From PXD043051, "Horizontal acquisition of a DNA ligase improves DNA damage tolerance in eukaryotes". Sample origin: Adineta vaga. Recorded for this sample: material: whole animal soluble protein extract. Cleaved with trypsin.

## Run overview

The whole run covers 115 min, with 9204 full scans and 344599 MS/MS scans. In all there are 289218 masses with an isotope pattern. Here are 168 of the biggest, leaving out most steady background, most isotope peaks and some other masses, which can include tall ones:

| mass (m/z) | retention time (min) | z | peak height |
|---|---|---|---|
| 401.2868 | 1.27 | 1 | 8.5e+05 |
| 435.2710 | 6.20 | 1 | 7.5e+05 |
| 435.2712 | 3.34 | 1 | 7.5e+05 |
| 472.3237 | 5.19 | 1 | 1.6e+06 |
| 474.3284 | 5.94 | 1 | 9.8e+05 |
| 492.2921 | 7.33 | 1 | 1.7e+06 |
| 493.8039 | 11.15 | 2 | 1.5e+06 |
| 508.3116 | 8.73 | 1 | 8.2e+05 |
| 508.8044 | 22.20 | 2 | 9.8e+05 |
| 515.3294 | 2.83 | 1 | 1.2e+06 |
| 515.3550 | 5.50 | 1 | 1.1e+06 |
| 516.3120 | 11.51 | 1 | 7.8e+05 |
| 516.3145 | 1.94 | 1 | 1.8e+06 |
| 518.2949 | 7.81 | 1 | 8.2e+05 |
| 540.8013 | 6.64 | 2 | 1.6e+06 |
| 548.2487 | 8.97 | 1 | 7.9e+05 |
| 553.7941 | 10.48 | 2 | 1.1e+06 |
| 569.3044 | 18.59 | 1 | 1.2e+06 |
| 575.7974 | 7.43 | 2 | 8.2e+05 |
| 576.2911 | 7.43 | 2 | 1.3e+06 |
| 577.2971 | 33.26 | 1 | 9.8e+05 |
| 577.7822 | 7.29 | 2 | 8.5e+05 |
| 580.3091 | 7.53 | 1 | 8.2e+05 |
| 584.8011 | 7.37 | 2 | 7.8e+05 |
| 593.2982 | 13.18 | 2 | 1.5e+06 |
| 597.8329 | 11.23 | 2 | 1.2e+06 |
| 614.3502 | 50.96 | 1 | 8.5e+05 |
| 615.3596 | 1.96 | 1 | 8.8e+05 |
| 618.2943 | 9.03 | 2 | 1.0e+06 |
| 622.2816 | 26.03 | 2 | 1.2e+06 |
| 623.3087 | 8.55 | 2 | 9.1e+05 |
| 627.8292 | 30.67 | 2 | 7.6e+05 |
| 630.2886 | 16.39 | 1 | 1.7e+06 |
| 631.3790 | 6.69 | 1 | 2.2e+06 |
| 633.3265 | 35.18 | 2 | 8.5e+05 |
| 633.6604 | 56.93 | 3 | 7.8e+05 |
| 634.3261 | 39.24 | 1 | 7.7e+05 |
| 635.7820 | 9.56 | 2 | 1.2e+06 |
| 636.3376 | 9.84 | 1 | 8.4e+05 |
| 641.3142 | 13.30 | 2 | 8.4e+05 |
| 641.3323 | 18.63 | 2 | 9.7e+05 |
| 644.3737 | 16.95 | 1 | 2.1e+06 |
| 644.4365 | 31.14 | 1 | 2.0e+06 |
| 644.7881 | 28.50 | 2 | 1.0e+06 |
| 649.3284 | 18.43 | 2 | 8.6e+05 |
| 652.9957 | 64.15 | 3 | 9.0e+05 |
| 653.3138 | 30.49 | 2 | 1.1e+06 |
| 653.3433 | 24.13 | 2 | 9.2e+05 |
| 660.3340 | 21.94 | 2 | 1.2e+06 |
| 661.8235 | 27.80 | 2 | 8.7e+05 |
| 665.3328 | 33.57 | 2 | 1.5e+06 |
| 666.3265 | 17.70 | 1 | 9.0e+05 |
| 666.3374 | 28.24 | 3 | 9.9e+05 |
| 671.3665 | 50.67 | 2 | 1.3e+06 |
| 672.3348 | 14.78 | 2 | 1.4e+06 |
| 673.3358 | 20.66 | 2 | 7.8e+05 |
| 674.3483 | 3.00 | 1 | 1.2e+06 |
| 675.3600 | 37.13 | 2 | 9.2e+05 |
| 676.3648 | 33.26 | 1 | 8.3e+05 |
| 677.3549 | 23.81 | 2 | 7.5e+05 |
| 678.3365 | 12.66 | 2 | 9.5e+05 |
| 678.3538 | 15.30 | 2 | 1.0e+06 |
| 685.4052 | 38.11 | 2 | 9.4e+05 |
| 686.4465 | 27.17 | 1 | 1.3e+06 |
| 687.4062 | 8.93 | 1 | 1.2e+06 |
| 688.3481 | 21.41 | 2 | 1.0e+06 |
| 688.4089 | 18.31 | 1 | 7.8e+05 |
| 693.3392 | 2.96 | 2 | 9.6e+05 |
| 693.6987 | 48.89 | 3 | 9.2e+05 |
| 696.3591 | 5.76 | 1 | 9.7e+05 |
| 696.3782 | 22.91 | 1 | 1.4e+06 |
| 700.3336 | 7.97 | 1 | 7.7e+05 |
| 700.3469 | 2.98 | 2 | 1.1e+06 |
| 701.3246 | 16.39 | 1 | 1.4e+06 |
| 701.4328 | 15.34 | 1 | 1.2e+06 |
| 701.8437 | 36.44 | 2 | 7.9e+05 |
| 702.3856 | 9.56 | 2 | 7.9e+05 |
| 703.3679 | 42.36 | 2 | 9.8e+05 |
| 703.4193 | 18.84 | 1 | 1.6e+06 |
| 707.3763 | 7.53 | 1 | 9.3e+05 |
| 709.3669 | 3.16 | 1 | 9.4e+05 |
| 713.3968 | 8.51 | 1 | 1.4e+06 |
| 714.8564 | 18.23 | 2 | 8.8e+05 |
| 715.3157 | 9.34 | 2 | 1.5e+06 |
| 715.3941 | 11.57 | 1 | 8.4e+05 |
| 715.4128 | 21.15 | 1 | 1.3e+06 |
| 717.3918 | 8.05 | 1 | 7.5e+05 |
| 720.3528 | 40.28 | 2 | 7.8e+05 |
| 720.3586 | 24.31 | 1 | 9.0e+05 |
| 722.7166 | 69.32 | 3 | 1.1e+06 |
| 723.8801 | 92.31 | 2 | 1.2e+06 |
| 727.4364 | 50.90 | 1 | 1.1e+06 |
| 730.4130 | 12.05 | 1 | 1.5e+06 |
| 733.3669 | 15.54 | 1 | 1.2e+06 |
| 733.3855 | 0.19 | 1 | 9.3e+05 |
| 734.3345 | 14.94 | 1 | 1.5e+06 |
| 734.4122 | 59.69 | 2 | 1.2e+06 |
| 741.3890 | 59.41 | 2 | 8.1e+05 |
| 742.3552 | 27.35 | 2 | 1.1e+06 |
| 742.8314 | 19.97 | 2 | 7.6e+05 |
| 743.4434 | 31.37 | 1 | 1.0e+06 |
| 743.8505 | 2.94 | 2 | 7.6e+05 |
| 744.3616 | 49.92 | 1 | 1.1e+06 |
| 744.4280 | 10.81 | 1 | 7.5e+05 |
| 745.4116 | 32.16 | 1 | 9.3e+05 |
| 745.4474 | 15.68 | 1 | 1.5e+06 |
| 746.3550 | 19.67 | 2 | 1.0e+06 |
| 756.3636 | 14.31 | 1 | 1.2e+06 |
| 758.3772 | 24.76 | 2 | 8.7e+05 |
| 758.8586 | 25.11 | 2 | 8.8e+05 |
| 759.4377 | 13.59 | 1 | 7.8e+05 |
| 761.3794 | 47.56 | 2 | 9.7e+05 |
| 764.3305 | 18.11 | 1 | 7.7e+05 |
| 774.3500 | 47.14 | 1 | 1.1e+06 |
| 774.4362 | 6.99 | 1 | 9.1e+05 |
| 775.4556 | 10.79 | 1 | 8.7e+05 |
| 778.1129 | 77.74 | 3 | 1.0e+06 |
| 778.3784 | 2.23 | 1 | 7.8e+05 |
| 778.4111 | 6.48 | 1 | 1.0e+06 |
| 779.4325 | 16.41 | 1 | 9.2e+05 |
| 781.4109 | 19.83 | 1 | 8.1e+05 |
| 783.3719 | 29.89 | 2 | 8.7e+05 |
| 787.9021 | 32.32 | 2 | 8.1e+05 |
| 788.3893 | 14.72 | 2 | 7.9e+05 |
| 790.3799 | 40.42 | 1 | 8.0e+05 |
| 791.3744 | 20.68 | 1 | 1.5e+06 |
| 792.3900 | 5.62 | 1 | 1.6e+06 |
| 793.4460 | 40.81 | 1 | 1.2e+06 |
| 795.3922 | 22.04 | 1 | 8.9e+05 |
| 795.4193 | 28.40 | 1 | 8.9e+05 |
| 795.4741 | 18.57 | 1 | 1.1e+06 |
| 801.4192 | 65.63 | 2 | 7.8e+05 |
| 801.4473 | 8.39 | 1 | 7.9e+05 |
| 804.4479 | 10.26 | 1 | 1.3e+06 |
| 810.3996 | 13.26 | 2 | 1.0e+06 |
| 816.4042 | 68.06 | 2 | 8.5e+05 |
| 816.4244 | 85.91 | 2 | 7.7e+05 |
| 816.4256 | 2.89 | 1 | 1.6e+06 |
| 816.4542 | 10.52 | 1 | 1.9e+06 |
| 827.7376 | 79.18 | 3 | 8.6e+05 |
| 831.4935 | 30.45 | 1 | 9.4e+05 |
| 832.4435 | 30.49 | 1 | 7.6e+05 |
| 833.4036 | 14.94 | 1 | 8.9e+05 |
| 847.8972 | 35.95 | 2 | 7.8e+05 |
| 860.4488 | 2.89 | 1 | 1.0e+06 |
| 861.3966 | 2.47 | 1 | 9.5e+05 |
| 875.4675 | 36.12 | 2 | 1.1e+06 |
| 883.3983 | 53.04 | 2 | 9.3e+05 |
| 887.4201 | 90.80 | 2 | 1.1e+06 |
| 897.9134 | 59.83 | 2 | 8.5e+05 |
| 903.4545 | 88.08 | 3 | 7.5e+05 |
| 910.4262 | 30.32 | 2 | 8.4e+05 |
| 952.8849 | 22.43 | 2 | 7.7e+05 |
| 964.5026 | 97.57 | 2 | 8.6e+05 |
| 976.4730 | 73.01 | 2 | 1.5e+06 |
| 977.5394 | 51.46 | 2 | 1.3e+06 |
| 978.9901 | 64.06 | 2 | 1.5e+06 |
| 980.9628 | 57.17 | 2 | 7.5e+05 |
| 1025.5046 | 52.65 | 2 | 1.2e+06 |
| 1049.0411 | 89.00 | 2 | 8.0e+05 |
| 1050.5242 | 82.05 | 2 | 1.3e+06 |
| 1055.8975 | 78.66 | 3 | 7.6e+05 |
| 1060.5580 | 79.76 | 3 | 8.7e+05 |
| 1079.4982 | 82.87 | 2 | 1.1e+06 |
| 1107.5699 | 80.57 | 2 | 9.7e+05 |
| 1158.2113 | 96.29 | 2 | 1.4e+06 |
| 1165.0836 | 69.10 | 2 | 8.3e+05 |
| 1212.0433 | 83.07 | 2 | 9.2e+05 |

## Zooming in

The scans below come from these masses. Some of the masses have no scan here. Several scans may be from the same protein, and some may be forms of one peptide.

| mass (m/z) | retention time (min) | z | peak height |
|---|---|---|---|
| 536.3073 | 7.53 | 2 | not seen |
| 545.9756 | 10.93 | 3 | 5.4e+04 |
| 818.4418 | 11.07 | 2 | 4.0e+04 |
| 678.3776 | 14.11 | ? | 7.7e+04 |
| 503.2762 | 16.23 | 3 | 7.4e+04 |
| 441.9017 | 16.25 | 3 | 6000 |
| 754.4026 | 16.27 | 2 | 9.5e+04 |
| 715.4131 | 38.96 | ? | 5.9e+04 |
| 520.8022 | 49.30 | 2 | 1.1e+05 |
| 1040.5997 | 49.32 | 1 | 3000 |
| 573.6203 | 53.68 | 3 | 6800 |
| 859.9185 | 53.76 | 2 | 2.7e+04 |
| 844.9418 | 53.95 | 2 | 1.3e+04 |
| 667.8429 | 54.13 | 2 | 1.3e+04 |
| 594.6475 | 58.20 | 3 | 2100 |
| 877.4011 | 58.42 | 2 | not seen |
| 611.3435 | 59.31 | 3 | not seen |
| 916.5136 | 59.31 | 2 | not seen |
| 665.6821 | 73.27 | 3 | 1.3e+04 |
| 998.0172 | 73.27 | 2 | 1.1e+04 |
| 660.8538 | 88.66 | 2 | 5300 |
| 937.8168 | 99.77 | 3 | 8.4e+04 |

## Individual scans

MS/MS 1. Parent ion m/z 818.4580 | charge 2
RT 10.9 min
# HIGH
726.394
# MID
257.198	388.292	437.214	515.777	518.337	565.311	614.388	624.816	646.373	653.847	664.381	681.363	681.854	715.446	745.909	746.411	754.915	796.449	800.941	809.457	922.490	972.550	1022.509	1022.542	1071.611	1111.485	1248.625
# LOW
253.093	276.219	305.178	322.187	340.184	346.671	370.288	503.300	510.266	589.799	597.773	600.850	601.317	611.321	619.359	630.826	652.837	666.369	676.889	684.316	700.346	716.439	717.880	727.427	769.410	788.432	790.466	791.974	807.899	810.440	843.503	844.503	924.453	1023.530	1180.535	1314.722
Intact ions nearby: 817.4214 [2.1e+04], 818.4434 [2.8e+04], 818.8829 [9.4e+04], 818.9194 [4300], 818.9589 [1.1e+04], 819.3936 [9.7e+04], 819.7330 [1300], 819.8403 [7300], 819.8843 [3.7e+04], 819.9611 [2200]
Call: AIHDKVEQTPEIKK (confident)
Matched peaks: 253.093 is internal HD, 257.198 is y_2-H2O, 322.187 is b_3, 388.292 is y_3, 437.214 is b_4, 565.311 is b_5, 614.388 is y_5, 624.816 is b_11++, 646.373 is b_6-H2O, 664.381 is b_6, 681.363 is b_12++, 715.446 is y_6, 717.880 is y_12-NH3++, 726.394 is y_12++, 809.457 is prec-H2O++, 843.503 is y_7, 844.503 is y_7 iso1, 972.550 is y_8, 1022.542 is b_9, 1071.611 is y_9, 1248.625 is b_11, 1314.722 is y_11

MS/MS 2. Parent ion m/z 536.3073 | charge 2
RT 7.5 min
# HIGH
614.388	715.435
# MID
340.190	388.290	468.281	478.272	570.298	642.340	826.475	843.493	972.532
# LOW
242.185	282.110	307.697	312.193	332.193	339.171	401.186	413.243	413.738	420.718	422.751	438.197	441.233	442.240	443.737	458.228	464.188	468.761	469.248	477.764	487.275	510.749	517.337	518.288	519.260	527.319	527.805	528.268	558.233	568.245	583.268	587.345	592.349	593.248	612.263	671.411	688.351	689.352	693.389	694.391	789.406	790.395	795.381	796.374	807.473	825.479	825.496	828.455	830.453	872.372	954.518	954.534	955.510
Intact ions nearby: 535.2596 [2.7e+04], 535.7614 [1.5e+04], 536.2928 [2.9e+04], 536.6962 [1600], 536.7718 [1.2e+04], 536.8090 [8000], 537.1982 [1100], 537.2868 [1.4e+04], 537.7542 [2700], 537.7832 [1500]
Compared with scan 1, this peptide measures about 564.30 Da lighter. Shared peaks include that scan's y_3, y_5, y_6, y_7 and y_8.
Call: VEQTPEIKK (probable)
Matched peaks: 242.185 is internal IK, 307.697 is y_5++, 339.171 is b_3-H2O, 388.290 is y_3, 413.243 is y_7-H2O++, 413.738 is y_7-NH3++, 441.233 is internal TPEI, 458.228 is b_4, 468.281 is internal PEIK, 477.764 is y_8-H2O++, 517.337 is y_4, 614.388 is y_5, 715.435 is y_6, 825.479 is y_7-H2O, 826.475 is y_7-NH3, 843.493 is y_7, 954.518 is y_8-H2O, 955.510 is y_8-NH3, 972.532 is y_8

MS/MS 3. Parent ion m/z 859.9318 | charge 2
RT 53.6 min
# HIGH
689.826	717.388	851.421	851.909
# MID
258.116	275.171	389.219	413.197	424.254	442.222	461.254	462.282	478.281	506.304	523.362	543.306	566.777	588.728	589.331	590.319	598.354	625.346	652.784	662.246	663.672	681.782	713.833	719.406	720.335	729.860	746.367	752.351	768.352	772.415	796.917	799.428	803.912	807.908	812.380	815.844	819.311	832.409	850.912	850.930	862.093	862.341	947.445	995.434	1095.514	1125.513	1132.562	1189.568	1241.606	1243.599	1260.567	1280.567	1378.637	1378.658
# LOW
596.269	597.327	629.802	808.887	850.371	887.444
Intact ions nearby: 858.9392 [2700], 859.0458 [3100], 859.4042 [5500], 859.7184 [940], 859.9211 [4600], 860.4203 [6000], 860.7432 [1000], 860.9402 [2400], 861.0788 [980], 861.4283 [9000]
Call: NLIHFFDDQQSVQK (confident)
Matched peaks: 275.171 is y_2, 461.254 is b_4-NH3, 478.281 is b_4, 589.331 is y_5, 625.346 is b_5, 629.802 is b_10++, 689.826 is y_11++, 713.833 is b_12-H2O++, 717.388 is y_6, 746.367 is y_12++, 772.415 is b_6, 832.409 is y_7, 850.930 is prec-H2O++, 851.421 is prec-NH3++, 887.444 is b_7, 947.445 is y_8, 1378.637 is y_11

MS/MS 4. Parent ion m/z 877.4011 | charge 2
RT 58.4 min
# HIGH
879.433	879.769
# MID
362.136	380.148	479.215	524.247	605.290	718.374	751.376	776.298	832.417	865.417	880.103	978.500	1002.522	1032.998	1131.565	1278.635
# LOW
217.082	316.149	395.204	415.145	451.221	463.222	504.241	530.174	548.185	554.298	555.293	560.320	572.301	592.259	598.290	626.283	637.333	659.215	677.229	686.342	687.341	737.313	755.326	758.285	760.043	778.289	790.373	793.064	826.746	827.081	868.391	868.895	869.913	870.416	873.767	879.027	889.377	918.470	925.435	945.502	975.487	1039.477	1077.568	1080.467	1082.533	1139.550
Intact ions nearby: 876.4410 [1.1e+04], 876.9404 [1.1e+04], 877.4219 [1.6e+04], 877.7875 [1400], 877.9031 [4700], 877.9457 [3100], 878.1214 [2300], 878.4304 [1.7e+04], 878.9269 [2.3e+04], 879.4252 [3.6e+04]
Call: TDESDEVLNNLEYGR (confident)
Matched peaks: 217.082 is b_2, 395.204 is y_3, 415.145 is b_4-H2O, 463.222 is internal LEYG, 524.247 is y_4, 530.174 is b_5-H2O, 548.185 is b_5, 637.333 is y_5, 659.215 is b_6-H2O, 677.229 is b_6, 751.376 is y_6, 758.285 is b_7-H2O, 776.298 is b_7, 865.417 is y_7, 868.391 is prec-H2O++, 868.895 is prec-NH3++, 889.377 is b_8, 978.500 is y_8, 1077.568 is y_9

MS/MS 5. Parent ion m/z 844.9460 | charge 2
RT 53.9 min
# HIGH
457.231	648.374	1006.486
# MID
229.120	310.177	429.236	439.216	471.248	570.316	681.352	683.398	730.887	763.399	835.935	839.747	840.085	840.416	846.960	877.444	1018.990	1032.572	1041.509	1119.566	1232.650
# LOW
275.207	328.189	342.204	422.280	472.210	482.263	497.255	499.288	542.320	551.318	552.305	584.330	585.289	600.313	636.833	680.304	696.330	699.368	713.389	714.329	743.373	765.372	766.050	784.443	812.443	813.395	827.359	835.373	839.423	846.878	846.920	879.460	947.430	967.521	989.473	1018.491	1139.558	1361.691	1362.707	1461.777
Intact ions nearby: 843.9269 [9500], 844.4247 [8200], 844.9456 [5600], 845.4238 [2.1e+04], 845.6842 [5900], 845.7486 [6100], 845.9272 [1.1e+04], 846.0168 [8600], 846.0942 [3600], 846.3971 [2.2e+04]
Call: EVVEILENDPEFKK (confident)
Matched peaks: 229.120 is b_2, 275.207 is y_2, 310.177 is b_3-H2O, 328.189 is b_3, 342.204 is internal VEI, 422.280 is y_3, 429.236 is a_4, 457.231 is b_4, 542.320 is a_5, 551.318 is y_4, 552.305 is b_5-H2O, 570.316 is b_5, 648.374 is y_5, 681.352 is y_11++, 683.398 is b_6, 730.887 is y_12++, 763.399 is y_6, 784.443 is a_7, 812.443 is b_7, 835.935 is prec-H2O++, 877.444 is y_7, 989.473 is y_8-NH3, 1006.486 is y_8, 1041.509 is b_9, 1119.566 is y_9, 1232.650 is y_10, 1361.691 is y_11

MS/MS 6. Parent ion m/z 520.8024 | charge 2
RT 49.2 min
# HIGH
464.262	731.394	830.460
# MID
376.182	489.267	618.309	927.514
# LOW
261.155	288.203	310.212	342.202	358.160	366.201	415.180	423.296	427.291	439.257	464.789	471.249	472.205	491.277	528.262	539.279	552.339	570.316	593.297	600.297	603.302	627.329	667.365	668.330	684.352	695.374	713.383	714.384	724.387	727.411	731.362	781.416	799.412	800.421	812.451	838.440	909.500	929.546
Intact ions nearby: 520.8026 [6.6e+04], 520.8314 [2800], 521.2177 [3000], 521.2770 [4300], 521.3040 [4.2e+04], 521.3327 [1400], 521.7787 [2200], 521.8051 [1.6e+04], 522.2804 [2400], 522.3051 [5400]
Call: IPVLEIDGGK (probable)
Matched peaks: 261.155 is y_3, 310.212 is b_3, 342.202 is internal VLE, 358.160 is internal EID, 366.201 is y_7++, 376.182 is y_4, 415.180 is internal EIDG, 423.296 is b_4, 439.257 is internal PVLE, 464.262 is y_9++, 489.267 is y_5, 552.339 is b_5, 600.297 is y_6-H2O, 618.309 is y_6, 667.365 is internal PVLEID, 713.383 is y_7-H2O, 731.394 is y_7, 812.451 is y_8-H2O, 830.460 is y_8, 909.500 is y_9-H2O, 927.514 is y_9

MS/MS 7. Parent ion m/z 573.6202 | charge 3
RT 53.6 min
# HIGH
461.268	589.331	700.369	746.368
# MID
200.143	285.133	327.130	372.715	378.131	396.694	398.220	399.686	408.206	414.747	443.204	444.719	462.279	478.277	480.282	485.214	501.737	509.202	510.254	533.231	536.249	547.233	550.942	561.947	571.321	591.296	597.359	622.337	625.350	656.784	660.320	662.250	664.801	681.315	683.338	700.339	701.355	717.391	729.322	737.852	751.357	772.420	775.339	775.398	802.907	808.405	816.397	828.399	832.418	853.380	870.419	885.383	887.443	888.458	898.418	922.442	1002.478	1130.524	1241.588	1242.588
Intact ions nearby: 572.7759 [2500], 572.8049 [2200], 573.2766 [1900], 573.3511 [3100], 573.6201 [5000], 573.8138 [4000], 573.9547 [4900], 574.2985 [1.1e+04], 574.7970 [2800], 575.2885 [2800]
The same neutral mass as scan 3, in a different charge state and at about the same time. The peaks in common include scan 3's b_4, b_5, b_6, b_7, y_5, y_6, y_7 and y_12++.
Call: NLIHFFDDQQSVQK (confident)
Matched peaks: 200.143 is a_2, 285.133 is internal HF, 378.131 is internal FDD, 398.220 is internal IHF, 408.206 is y_7-NH3++, 461.268 is y_4, 478.277 is b_4, 501.737 is b_8++, 547.233 is internal HFFD, 571.321 is y_5-H2O, 589.331 is y_5, 625.350 is b_5, 664.801 is b_11-NH3++, 681.315 is y_11-NH3++, 700.369 is y_6-NH3, 717.391 is y_6, 737.852 is y_12-NH3++, 746.368 is y_12++, 772.420 is b_6, 802.907 is y_13++, 832.418 is y_7, 870.419 is b_7-NH3, 887.443 is b_7, 1002.478 is b_8, 1130.524 is b_9, 1241.588 is y_10, 1242.588 is y_10 iso1

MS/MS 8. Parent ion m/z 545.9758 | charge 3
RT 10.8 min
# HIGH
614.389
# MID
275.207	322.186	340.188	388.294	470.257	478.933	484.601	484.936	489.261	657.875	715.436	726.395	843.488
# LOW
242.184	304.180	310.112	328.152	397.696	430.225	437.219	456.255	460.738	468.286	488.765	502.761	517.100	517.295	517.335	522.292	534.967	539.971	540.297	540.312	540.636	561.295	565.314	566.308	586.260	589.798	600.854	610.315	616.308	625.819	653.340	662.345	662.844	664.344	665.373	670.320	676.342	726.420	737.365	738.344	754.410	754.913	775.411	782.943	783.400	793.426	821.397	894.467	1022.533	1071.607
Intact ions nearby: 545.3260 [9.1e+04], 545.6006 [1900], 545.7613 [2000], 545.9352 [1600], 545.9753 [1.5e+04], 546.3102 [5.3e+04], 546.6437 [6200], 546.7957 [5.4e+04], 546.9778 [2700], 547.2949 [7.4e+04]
The same neutral mass as scan 1, in a different charge state and at about the same time. The peaks in common include scan 1's b_5, b_9, y_3, y_5, y_6, y_7, y_9 and y_12++.
Call: AIHDKVEQTPEIKK (confident)
Matched peaks: 275.207 is y_2, 304.180 is b_3-H2O, 322.186 is b_3, 328.152 is internal TPE, 340.188 is internal PEI, 388.294 is y_3, 437.219 is b_4, 468.286 is internal PEIK, 484.601 is y_12+++, 484.936 is y_12+++ iso1, 502.761 is b_9-H2O++, 517.335 is y_4, 539.971 is prec-H2O+++, 540.297 is prec-NH3+++, 540.636 is prec-NH3+++ iso1, 565.314 is b_5, 614.389 is y_5, 616.308 is b_11-NH3++, 657.875 is y_11++, 715.436 is y_6, 726.395 is y_12++, 775.411 is b_7-H2O, 782.943 is y_13++, 793.426 is b_7, 843.488 is y_7, 1022.533 is b_9, 1071.607 is y_9

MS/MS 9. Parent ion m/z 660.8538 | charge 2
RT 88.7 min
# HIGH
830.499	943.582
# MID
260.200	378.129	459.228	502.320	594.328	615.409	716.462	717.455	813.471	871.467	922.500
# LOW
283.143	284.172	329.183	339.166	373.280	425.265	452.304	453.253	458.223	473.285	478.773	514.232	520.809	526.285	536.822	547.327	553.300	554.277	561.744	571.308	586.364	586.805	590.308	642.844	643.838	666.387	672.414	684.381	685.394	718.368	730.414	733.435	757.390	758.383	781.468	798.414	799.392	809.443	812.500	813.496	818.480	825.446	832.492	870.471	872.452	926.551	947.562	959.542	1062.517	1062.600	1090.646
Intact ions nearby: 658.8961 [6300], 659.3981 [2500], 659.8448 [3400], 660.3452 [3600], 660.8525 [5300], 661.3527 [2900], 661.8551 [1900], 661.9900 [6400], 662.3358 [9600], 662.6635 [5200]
Call: DDFLNTLEILK (confident)
Matched peaks: 260.200 is y_2, 329.183 is internal LNT, 373.280 is y_3, 378.129 is b_3, 458.223 is internal NTLE, 502.320 is y_4, 536.822 is y_9-H2O++, 594.328 is y_10-H2O++, 615.409 is y_5, 716.462 is y_6, 812.500 is y_7-H2O, 813.471 is y_7-NH3, 830.499 is y_7, 926.551 is y_8-NH3, 943.582 is y_8, 1090.646 is y_9

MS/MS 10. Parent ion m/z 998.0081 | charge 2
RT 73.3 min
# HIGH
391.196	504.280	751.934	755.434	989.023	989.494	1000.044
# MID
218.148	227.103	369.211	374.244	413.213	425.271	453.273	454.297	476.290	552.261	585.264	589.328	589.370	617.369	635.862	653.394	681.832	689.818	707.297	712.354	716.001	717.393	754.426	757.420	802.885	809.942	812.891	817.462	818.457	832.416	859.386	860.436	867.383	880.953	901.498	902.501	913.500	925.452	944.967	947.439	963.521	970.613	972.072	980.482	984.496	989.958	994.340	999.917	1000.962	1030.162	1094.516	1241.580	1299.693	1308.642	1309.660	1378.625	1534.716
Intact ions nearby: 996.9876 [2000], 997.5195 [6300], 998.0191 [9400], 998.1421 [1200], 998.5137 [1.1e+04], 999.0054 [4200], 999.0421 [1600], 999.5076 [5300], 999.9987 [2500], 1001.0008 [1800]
Compared with scan 3, this peptide measures about 276.15 Da heavier. Recurring here: that scan's y_5, y_6, y_7, y_8, y_11 and y_11++. Shifted by that mass: scan 3's b_4 to 754.426 (b_6 here), b_5 to 901.498 (b_7 here).
Call: LYNLIHFFDDQQSVQK (confident)
Matched peaks: 374.244 is y_3, 391.196 is b_3, 476.290 is a_4, 504.280 is b_4, 589.328 is y_5, 589.370 is a_5, 617.369 is b_5, 689.818 is y_11++, 717.393 is y_6, 754.426 is b_6, 802.885 is b_13-NH3++, 832.416 is y_7, 901.498 is b_7, 902.501 is b_7 iso1, 947.439 is y_8, 989.494 is prec-NH3++, 1094.516 is y_9, 1241.580 is y_10, 1378.625 is y_11, 1534.716 is b_12

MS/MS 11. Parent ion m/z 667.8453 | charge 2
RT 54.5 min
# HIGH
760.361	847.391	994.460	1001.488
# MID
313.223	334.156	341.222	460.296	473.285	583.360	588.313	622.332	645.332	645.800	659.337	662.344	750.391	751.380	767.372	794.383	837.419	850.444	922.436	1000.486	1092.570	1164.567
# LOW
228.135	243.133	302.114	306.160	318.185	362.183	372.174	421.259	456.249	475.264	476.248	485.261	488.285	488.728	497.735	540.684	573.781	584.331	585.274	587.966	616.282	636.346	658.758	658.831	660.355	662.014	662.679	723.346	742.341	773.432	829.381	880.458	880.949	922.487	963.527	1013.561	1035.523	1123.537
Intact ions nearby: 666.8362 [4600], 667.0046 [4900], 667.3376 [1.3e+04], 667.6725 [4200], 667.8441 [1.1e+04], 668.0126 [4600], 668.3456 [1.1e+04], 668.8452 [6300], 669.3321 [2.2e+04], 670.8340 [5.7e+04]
Call: LEEIVEFAQTR (probable)
Matched peaks: 243.133 is b_2, 372.174 is b_3, 475.264 is y_4, 485.261 is b_4, 584.331 is b_5, 622.332 is y_5, 659.337 is prec-NH3++, 751.380 is y_6, 850.444 is y_7, 963.527 is y_8, 1092.570 is y_9
Looks chimeric with: FWYSNSQVFR (2+, m/z 667.33): 334.156 is b_2, 421.259 is y_3, 636.346 is y_5, 750.391 is y_6, 837.419 is y_7, 1000.486 is y_8

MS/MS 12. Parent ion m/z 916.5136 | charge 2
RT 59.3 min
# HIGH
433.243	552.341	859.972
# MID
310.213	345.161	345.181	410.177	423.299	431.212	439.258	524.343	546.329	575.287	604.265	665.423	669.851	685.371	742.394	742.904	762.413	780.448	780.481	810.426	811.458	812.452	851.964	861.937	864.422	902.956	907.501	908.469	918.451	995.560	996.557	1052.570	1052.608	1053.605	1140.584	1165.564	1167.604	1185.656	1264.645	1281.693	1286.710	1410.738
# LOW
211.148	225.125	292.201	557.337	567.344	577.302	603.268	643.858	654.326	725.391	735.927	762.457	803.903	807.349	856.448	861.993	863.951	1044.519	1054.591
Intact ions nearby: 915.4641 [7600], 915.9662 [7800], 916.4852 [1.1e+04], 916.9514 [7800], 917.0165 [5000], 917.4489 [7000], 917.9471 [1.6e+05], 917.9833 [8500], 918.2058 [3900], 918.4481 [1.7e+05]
Relative to scan 6, the neutral mass is about 791.42 Da heavier. Recurring here: that scan's b_3, b_4 and b_5. Moved by the same mass, divided by the ion's charge: scan 6's y_3 to 1052.570 (y_10 here), y_4 to 1167.604 (y_11 here), y_9++ to 859.972 (y_16++ here).
Call: IPVLEIDGGKYTIAQSK (confident)
Matched peaks: 211.148 is b_2, 292.201 is b_3-H2O, 310.213 is b_3, 345.181 is y_3-NH3, 423.299 is b_4, 433.243 is y_4, 439.258 is internal PVLE, 546.329 is y_5, 552.341 is b_5, 643.858 is b_12++, 665.423 is b_6, 735.927 is b_14++, 762.457 is b_7-H2O, 780.448 is b_7, 810.426 is y_7, 811.458 is y_15++, 859.972 is y_16++, 907.501 is prec-H2O++, 995.560 is y_9, 996.557 is y_9 iso1, 1052.570 is y_10, 1167.604 is y_11, 1185.656 is b_11, 1286.710 is b_12

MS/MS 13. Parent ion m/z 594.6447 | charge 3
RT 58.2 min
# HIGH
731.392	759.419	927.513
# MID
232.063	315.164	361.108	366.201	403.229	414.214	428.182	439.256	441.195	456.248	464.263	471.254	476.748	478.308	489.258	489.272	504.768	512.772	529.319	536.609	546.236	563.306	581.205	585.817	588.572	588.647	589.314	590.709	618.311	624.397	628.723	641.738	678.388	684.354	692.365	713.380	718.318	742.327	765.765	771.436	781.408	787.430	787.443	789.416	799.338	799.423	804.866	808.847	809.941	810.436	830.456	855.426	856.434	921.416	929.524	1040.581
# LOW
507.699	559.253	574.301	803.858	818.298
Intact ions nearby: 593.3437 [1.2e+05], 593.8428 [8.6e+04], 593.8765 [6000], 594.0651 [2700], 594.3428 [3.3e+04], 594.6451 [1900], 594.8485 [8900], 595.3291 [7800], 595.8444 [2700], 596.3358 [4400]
Compared with scan 6, this peptide measures about 741.32 Da heavier. Recurring here: that scan's y_5, y_6, y_7, y_7++, y_8, y_9 and y_9++.
Call: YTYEK(cam)IPVLEIDGGK (likely)
Matched peaks: 315.164 is internal EK(cam), 366.201 is y_7++, 428.182 is b_3, 439.256 is internal PVLE, 464.263 is y_9++, 471.254 is y_5-H2O, 476.748 is b_7++, 489.272 is y_5, 574.301 is b_9-NH3++, 588.647 is prec-H2O+++, 618.311 is y_6, 713.380 is y_7-H2O, 731.392 is y_7, 742.327 is b_5, 759.419 is y_13++, 781.408 is b_13-NH3++, 809.941 is y_14++, 810.436 is y_14++ iso1, 830.456 is y_8, 855.426 is b_6, 927.513 is y_9, 1040.581 is y_10

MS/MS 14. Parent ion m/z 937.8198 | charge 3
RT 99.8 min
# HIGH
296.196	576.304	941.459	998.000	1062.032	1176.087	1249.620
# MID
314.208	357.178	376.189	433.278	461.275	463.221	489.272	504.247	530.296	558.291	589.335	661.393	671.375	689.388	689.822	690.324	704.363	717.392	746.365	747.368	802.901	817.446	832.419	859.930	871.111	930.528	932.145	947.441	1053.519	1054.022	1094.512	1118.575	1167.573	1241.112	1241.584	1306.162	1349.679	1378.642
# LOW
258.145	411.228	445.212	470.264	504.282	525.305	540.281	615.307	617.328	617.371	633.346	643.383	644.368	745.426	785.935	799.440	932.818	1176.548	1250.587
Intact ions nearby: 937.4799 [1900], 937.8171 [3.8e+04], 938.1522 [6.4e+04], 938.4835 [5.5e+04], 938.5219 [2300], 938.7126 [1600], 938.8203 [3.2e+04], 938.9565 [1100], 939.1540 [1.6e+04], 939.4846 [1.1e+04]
Relative to scan 10, the neutral mass is about 816.44 Da heavier. Shared peaks include scan 10's y_5, y_6, y_7, y_8, y_9, y_10, y_11 and y_11++.
Call: LSLFDIQLYNLIHFFDDQQSVQK (confident)
Matched peaks: 258.145 is y_2-NH3, 296.196 is b_3-H2O, 314.208 is b_3, 357.178 is internal DIQ, 376.189 is internal LFD, 433.278 is a_4, 461.275 is b_4, 463.221 is internal SLFD, 470.264 is internal DIQL, 489.272 is internal LFDI, 504.247 is internal FDIQ, 504.282 is internal LYNL, 558.291 is b_5-H2O, 576.304 is b_5, 589.335 is y_5, 661.393 is a_6, 671.375 is b_6-H2O, 689.388 is b_6, 689.822 is y_11++, 690.324 is y_11++ iso1, 717.392 is y_6, 746.365 is y_12++, 785.935 is b_13++, 799.440 is b_7-H2O, 802.901 is y_13++, 817.446 is b_7, 832.419 is y_7, 859.930 is y_14++, 871.111 is y_21+++, 930.528 is b_8, 932.145 is prec-NH3+++, 941.459 is y_15++, 947.441 is y_8, 998.000 is y_16++, 1053.519 is y_17-NH3++, 1054.022 is y_17-NH3++ iso1, 1062.032 is y_17++, 1094.512 is y_9, 1118.575 is y_18++, 1167.573 is b_19-NH3++, 1176.087 is b_19++, 1241.112 is y_20-NH3++, 1241.584 is y_10, 1249.620 is y_20++, 1306.162 is y_21++, 1349.679 is y_22++, 1378.642 is y_11

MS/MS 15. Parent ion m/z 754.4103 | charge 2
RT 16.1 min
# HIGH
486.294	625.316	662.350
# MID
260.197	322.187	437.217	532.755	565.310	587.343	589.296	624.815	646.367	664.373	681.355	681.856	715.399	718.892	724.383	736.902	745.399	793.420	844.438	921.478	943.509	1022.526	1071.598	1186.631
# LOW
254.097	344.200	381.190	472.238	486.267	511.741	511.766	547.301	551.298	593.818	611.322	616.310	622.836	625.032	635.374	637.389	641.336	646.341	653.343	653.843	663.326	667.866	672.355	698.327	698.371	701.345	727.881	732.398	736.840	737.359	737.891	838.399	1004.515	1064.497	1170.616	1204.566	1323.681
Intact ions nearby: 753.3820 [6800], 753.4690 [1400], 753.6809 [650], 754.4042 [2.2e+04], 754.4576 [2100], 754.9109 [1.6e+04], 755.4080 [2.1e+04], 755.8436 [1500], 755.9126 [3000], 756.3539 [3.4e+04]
Relative to scan 1, this peptide measures about 128.10 Da lighter. Recurring here: scan 1's b_3, b_4, b_5, b_6, b_9, b_11++ and b_12++. Moved by the same mass: scan 1's y_3 to 260.197 (y_2 here), y_5 to 486.294 (y_4 here), y_6 to 587.343 (y_5 here), y_7 to 715.399 (y_6 here), y_8 to 844.438 (y_7 here).
Call: AIHDKVEQTPEIK (confident)
Matched peaks: 260.197 is y_2, 322.187 is b_3, 381.190 is internal HDK, 437.217 is b_4, 472.238 is internal DKVE, 486.294 is y_4, 511.766 is b_9++, 547.301 is b_5-H2O, 565.310 is b_5, 587.343 is y_5, 593.818 is y_10++, 624.815 is b_11++, 646.367 is b_6-H2O, 653.343 is y_11-H2O++, 653.843 is y_11-NH3++, 662.350 is y_11++, 664.373 is b_6, 672.355 is b_12-H2O++, 681.355 is b_12++, 681.856 is b_12++ iso1, 698.371 is y_6-NH3, 715.399 is y_6, 718.892 is y_12++, 745.399 is prec-H2O++, 793.420 is b_7, 844.438 is y_7, 921.478 is b_8, 943.509 is y_8, 1004.515 is b_9-H2O, 1022.526 is b_9, 1071.598 is y_9, 1186.631 is y_10, 1323.681 is y_11

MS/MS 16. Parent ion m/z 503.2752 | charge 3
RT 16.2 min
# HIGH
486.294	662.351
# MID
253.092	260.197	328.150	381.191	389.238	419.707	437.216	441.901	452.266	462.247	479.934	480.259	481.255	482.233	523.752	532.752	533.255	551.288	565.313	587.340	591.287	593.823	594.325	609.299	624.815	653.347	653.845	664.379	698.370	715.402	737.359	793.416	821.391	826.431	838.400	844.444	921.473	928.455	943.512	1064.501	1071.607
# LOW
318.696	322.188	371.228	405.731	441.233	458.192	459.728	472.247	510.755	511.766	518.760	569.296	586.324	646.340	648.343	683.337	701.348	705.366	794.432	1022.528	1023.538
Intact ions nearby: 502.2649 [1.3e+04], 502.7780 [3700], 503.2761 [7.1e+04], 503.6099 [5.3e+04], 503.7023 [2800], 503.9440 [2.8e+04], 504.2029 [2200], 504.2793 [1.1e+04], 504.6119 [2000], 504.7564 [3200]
Same neutral mass as scan 15, in a different charge state and at about the same time. Shared peaks include scan 15's y_4, y_5, y_6, y_7, y_8, y_9, y_10++ and y_11++.
Call: AIHDKVEQTPEIK (confident)
Matched peaks: 253.092 is internal HD, 260.197 is y_2, 322.188 is b_3, 328.150 is internal TPE, 371.228 is y_3-H2O, 381.191 is internal HDK, 389.238 is y_3, 437.216 is b_4, 441.233 is internal TPEI, 441.901 is y_11+++, 480.259 is internal HDKV, 486.294 is y_4, 511.766 is b_9++, 551.288 is b_10-H2O++, 565.313 is b_5, 587.340 is y_5, 593.823 is y_10++, 594.325 is y_10++ iso1, 624.815 is b_11++, 653.347 is y_11-H2O++, 653.845 is y_11-H2O++ iso1, 662.351 is y_11++, 664.379 is b_6, 698.370 is y_6-NH3, 715.402 is y_6, 793.416 is b_7, 826.431 is y_7-H2O, 844.444 is y_7, 921.473 is b_8, 943.512 is y_8, 1022.528 is b_9, 1023.538 is b_9 iso1, 1071.607 is y_9

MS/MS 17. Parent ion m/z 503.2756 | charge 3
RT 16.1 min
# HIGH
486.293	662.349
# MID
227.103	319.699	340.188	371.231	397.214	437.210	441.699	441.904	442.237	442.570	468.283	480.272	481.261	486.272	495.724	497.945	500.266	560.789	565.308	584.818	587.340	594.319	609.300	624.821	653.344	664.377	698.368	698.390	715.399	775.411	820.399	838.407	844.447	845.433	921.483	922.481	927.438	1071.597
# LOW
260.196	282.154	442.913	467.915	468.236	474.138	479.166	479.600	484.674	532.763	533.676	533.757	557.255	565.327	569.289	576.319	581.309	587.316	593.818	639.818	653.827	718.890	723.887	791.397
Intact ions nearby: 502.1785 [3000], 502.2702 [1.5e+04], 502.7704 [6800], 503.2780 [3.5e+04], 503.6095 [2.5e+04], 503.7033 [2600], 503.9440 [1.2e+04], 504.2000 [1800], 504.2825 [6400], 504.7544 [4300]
Same neutral mass as scan 15, in a different charge state and at about the same time. Recurring here: scan 15's y_4, y_5, y_6, y_7, y_9, y_10++, y_11++ and y_12++.
Call: AIHDKVEQTPEIK (confident)
Matched peaks: 227.103 is internal PE, 260.196 is y_2, 340.188 is internal PEI, 371.231 is y_3-H2O, 397.214 is b_7++, 437.210 is b_4, 441.904 is y_11+++, 442.237 is y_11+++ iso1, 442.570 is y_11+++ iso2, 468.283 is y_4-H2O, 486.293 is y_4, 565.308 is b_5, 584.818 is y_10-H2O++, 587.340 is y_5, 593.818 is y_10++, 594.319 is y_10++ iso1, 624.821 is b_11++, 653.344 is y_11-H2O++, 662.349 is y_11++, 664.377 is b_6, 698.368 is y_6-NH3, 715.399 is y_6, 718.890 is y_12++, 775.411 is b_7-H2O, 844.447 is y_7, 921.483 is b_8, 922.481 is b_8 iso1, 1071.597 is y_9

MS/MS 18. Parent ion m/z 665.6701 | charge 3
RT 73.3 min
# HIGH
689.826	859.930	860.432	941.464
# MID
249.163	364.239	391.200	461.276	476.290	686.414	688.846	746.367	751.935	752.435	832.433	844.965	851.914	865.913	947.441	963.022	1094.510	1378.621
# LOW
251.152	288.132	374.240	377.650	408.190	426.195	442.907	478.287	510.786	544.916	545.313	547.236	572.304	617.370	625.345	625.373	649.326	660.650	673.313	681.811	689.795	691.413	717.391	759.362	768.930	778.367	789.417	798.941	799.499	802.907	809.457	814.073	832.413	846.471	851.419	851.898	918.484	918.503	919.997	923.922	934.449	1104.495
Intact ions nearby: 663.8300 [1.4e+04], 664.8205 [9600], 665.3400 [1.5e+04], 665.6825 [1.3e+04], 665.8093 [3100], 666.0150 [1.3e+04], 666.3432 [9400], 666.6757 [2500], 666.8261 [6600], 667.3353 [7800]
Same neutral mass as scan 10, at another charge and at about the same time. The peaks in common include scan 10's b_5, y_3, y_6, y_7, y_8, y_9, y_11 and y_11++.
Call: LYNLIHFFDDQQSVQK (confident)
Matched peaks: 249.163 is a_2, 374.240 is y_3, 391.200 is b_3, 461.276 is y_4, 572.304 is y_5-NH3, 617.370 is b_5, 689.826 is y_11++, 717.391 is y_6, 746.367 is y_12++, 759.362 is b_12-NH3++, 802.907 is y_13++, 832.413 is y_7, 851.419 is y_14-NH3++, 851.914 is b_14-H2O++, 859.930 is y_14++, 860.432 is y_14++ iso1, 941.464 is y_15++, 947.441 is y_8, 1094.510 is y_9, 1378.621 is y_11

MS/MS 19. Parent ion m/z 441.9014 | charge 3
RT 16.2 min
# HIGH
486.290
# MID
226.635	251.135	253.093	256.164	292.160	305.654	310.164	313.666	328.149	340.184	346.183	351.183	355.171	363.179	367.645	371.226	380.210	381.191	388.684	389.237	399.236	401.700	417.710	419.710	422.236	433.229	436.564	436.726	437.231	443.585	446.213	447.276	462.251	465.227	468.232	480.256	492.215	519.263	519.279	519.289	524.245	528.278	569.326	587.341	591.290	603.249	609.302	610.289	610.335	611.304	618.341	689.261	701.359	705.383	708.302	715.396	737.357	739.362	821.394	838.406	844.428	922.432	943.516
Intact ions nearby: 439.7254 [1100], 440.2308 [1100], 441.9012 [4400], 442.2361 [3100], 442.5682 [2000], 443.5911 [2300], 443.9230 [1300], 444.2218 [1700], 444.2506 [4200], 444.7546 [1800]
Relative to scan 16, the neutral mass is about 184.12 Da lighter. The two peak together, so the shorter may have broken off the longer in the ion source. The peaks in common include scan 16's y_3, y_4, y_5, y_6, y_7 and y_8. Shifted by that mass: that scan's b_4 to 253.093 (b_2 here), b_5 to 381.191 (b_3 here), b_6 to 480.256 (b_4 here), b_7 to 609.302 (b_5 here), b_8 to 737.357 (b_6 here).
Call: HDKVEQTPEIK (confident)
Matched peaks: 253.093 is b_2, 328.149 is internal TPE, 340.184 is internal PEI, 363.179 is b_3-H2O, 371.226 is y_3-H2O, 381.191 is b_3, 389.237 is y_3, 419.710 is b_7++, 462.251 is b_4-H2O, 468.232 is b_8++, 480.256 is b_4, 486.290 is y_4, 524.245 is b_9-NH3++, 569.326 is y_5-H2O, 587.341 is y_5, 591.290 is b_5-H2O, 609.302 is b_5, 715.396 is y_6, 737.357 is b_6, 821.394 is b_7-NH3, 838.406 is b_7, 844.428 is y_7, 943.516 is y_8

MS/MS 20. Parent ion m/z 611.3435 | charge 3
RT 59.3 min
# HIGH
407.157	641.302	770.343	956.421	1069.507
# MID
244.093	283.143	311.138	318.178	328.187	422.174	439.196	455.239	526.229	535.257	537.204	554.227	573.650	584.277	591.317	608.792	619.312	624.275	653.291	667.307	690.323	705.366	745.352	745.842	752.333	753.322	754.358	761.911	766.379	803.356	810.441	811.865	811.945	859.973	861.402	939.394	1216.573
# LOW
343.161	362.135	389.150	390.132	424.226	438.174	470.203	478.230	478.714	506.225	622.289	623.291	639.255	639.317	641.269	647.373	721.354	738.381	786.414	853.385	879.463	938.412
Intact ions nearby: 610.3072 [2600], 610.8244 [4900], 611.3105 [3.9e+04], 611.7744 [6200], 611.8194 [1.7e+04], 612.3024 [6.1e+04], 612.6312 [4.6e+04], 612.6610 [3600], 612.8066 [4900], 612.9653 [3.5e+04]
Call: IPVLEIDGGKYTIAQSK (probable)
Matched peaks: 573.650 is y_16+++, 647.373 is y_6, 705.366 is y_13++, 761.911 is y_14++, 810.441 is y_7, 859.973 is y_16++

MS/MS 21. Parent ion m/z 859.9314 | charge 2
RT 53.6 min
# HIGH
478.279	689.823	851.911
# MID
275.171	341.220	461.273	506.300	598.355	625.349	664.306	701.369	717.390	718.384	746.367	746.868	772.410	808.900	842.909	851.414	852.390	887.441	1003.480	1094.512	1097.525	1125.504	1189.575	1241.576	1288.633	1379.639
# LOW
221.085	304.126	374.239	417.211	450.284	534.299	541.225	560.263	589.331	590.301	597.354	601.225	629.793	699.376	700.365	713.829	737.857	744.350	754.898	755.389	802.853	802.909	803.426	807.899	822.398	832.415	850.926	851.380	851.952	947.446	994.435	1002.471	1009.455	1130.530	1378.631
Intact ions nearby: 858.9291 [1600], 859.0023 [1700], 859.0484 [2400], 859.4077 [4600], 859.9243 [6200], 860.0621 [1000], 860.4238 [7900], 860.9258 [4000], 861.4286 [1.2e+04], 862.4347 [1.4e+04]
The same precursor as scan 3 and at about the same time. Recurring here: scan 3's y_2, y_5, y_6, y_7, y_8, y_11, y_11++ and y_12++.
Call: NLIHFFDDQQSVQK (confident)
Matched peaks: 275.171 is y_2, 341.220 is b_3, 374.239 is y_3, 450.284 is a_4, 461.273 is y_4, 478.279 is b_4, 589.331 is y_5, 597.354 is a_5, 625.349 is b_5, 629.793 is b_10++, 664.306 is b_11-H2O++, 689.823 is y_11++, 699.376 is y_6-H2O, 700.365 is y_6-NH3, 717.390 is y_6, 737.857 is y_12-NH3++, 746.367 is y_12++, 746.868 is y_12++ iso1, 755.389 is b_6-NH3, 772.410 is b_6, 802.909 is y_13++, 832.415 is y_7, 850.926 is prec-H2O++, 851.414 is prec-NH3++, 851.911 is prec-NH3++ iso1, 887.441 is b_7, 947.446 is y_8, 1002.471 is b_8, 1094.512 is y_9, 1130.530 is b_9, 1241.576 is y_10, 1378.631 is y_11

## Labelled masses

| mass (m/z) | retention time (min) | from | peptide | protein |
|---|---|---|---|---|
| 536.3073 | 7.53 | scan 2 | VEQTPEIKK | Glutathione S-transferase (A0A815J8I8) |
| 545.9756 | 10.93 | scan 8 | AIHDKVEQTPEIKK | Glutathione S-transferase (A0A815J8I8) |
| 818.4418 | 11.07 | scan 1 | AIHDKVEQTPEIKK | Glutathione S-transferase (A0A815J8I8) |
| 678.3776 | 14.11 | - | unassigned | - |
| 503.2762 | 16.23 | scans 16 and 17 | AIHDKVEQTPEIK | Glutathione S-transferase (A0A815J8I8) |
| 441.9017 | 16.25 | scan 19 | HDKVEQTPEIK | Glutathione S-transferase (A0A815J8I8) |
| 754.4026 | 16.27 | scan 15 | AIHDKVEQTPEIK | Glutathione S-transferase (A0A815J8I8) |
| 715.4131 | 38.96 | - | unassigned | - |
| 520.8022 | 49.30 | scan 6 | IPVLEIDGGK | Glutathione S-transferase (A0A815J8I8) |
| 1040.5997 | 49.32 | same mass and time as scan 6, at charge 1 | IPVLEIDGGK | Glutathione S-transferase (A0A815J8I8) |
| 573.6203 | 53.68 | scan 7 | NLIHFFDDQQSVQK | Glutathione S-transferase (A0A815J8I8) |
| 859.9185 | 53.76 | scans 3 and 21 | NLIHFFDDQQSVQK | Glutathione S-transferase (A0A815J8I8) |
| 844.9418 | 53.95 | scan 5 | EVVEILENDPEFKK | EF-hand domain-containing protein (A0A816EMI8) |
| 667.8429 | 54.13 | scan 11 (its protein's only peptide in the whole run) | LEEIVEFAQTR | Serine palmitoyltransferase 1 (A0A814Y085) (rests on one peptide) |
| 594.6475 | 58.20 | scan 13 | YTYEK(cam)IPVLEIDGGK (uncertain) | Glutathione S-transferase (A0A815J8I8), if the peptide is right |
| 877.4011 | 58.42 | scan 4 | TDESDEVLNNLEYGR | EF-hand domain-containing protein (A0A816EMI8) |
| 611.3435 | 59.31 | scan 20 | IPVLEIDGGKYTIAQSK | Glutathione S-transferase (A0A815J8I8) |
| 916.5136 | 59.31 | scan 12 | IPVLEIDGGKYTIAQSK | Glutathione S-transferase (A0A815J8I8) |
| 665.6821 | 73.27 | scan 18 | LYNLIHFFDDQQSVQK | Glutathione S-transferase (A0A815J8I8) |
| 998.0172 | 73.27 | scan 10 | LYNLIHFFDDQQSVQK | Glutathione S-transferase (A0A815J8I8) |
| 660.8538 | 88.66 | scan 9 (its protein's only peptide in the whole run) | DDFLNTLEILK | CKK domain-containing protein (A0A815E6K3) (rests on one peptide) |
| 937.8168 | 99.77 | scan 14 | LSLFDIQLYNLIHFFDDQQSVQK | Glutathione S-transferase (A0A815J8I8) |

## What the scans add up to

- Scans 1, 2, 3, 6, 7, 8, 10, 12, 14, 15, 16, 17, 18, 19, 20 and 21: 9 peptides of Glutathione S-transferase (EDS130_LOCUS9761, A0A815J8I8, Adineta ricciae). These scans cover residues 63-79, 159-181 and 191-204 of its 214 residues. Scan 13 may belong here too.
- Scans 4 and 5: 2 peptides of EF-hand domain-containing protein (BJG266_LOCUS44230, A0A816EMI8, Adineta steineri). These scans cover residues 37-51 and 55-68 of its 396 residues.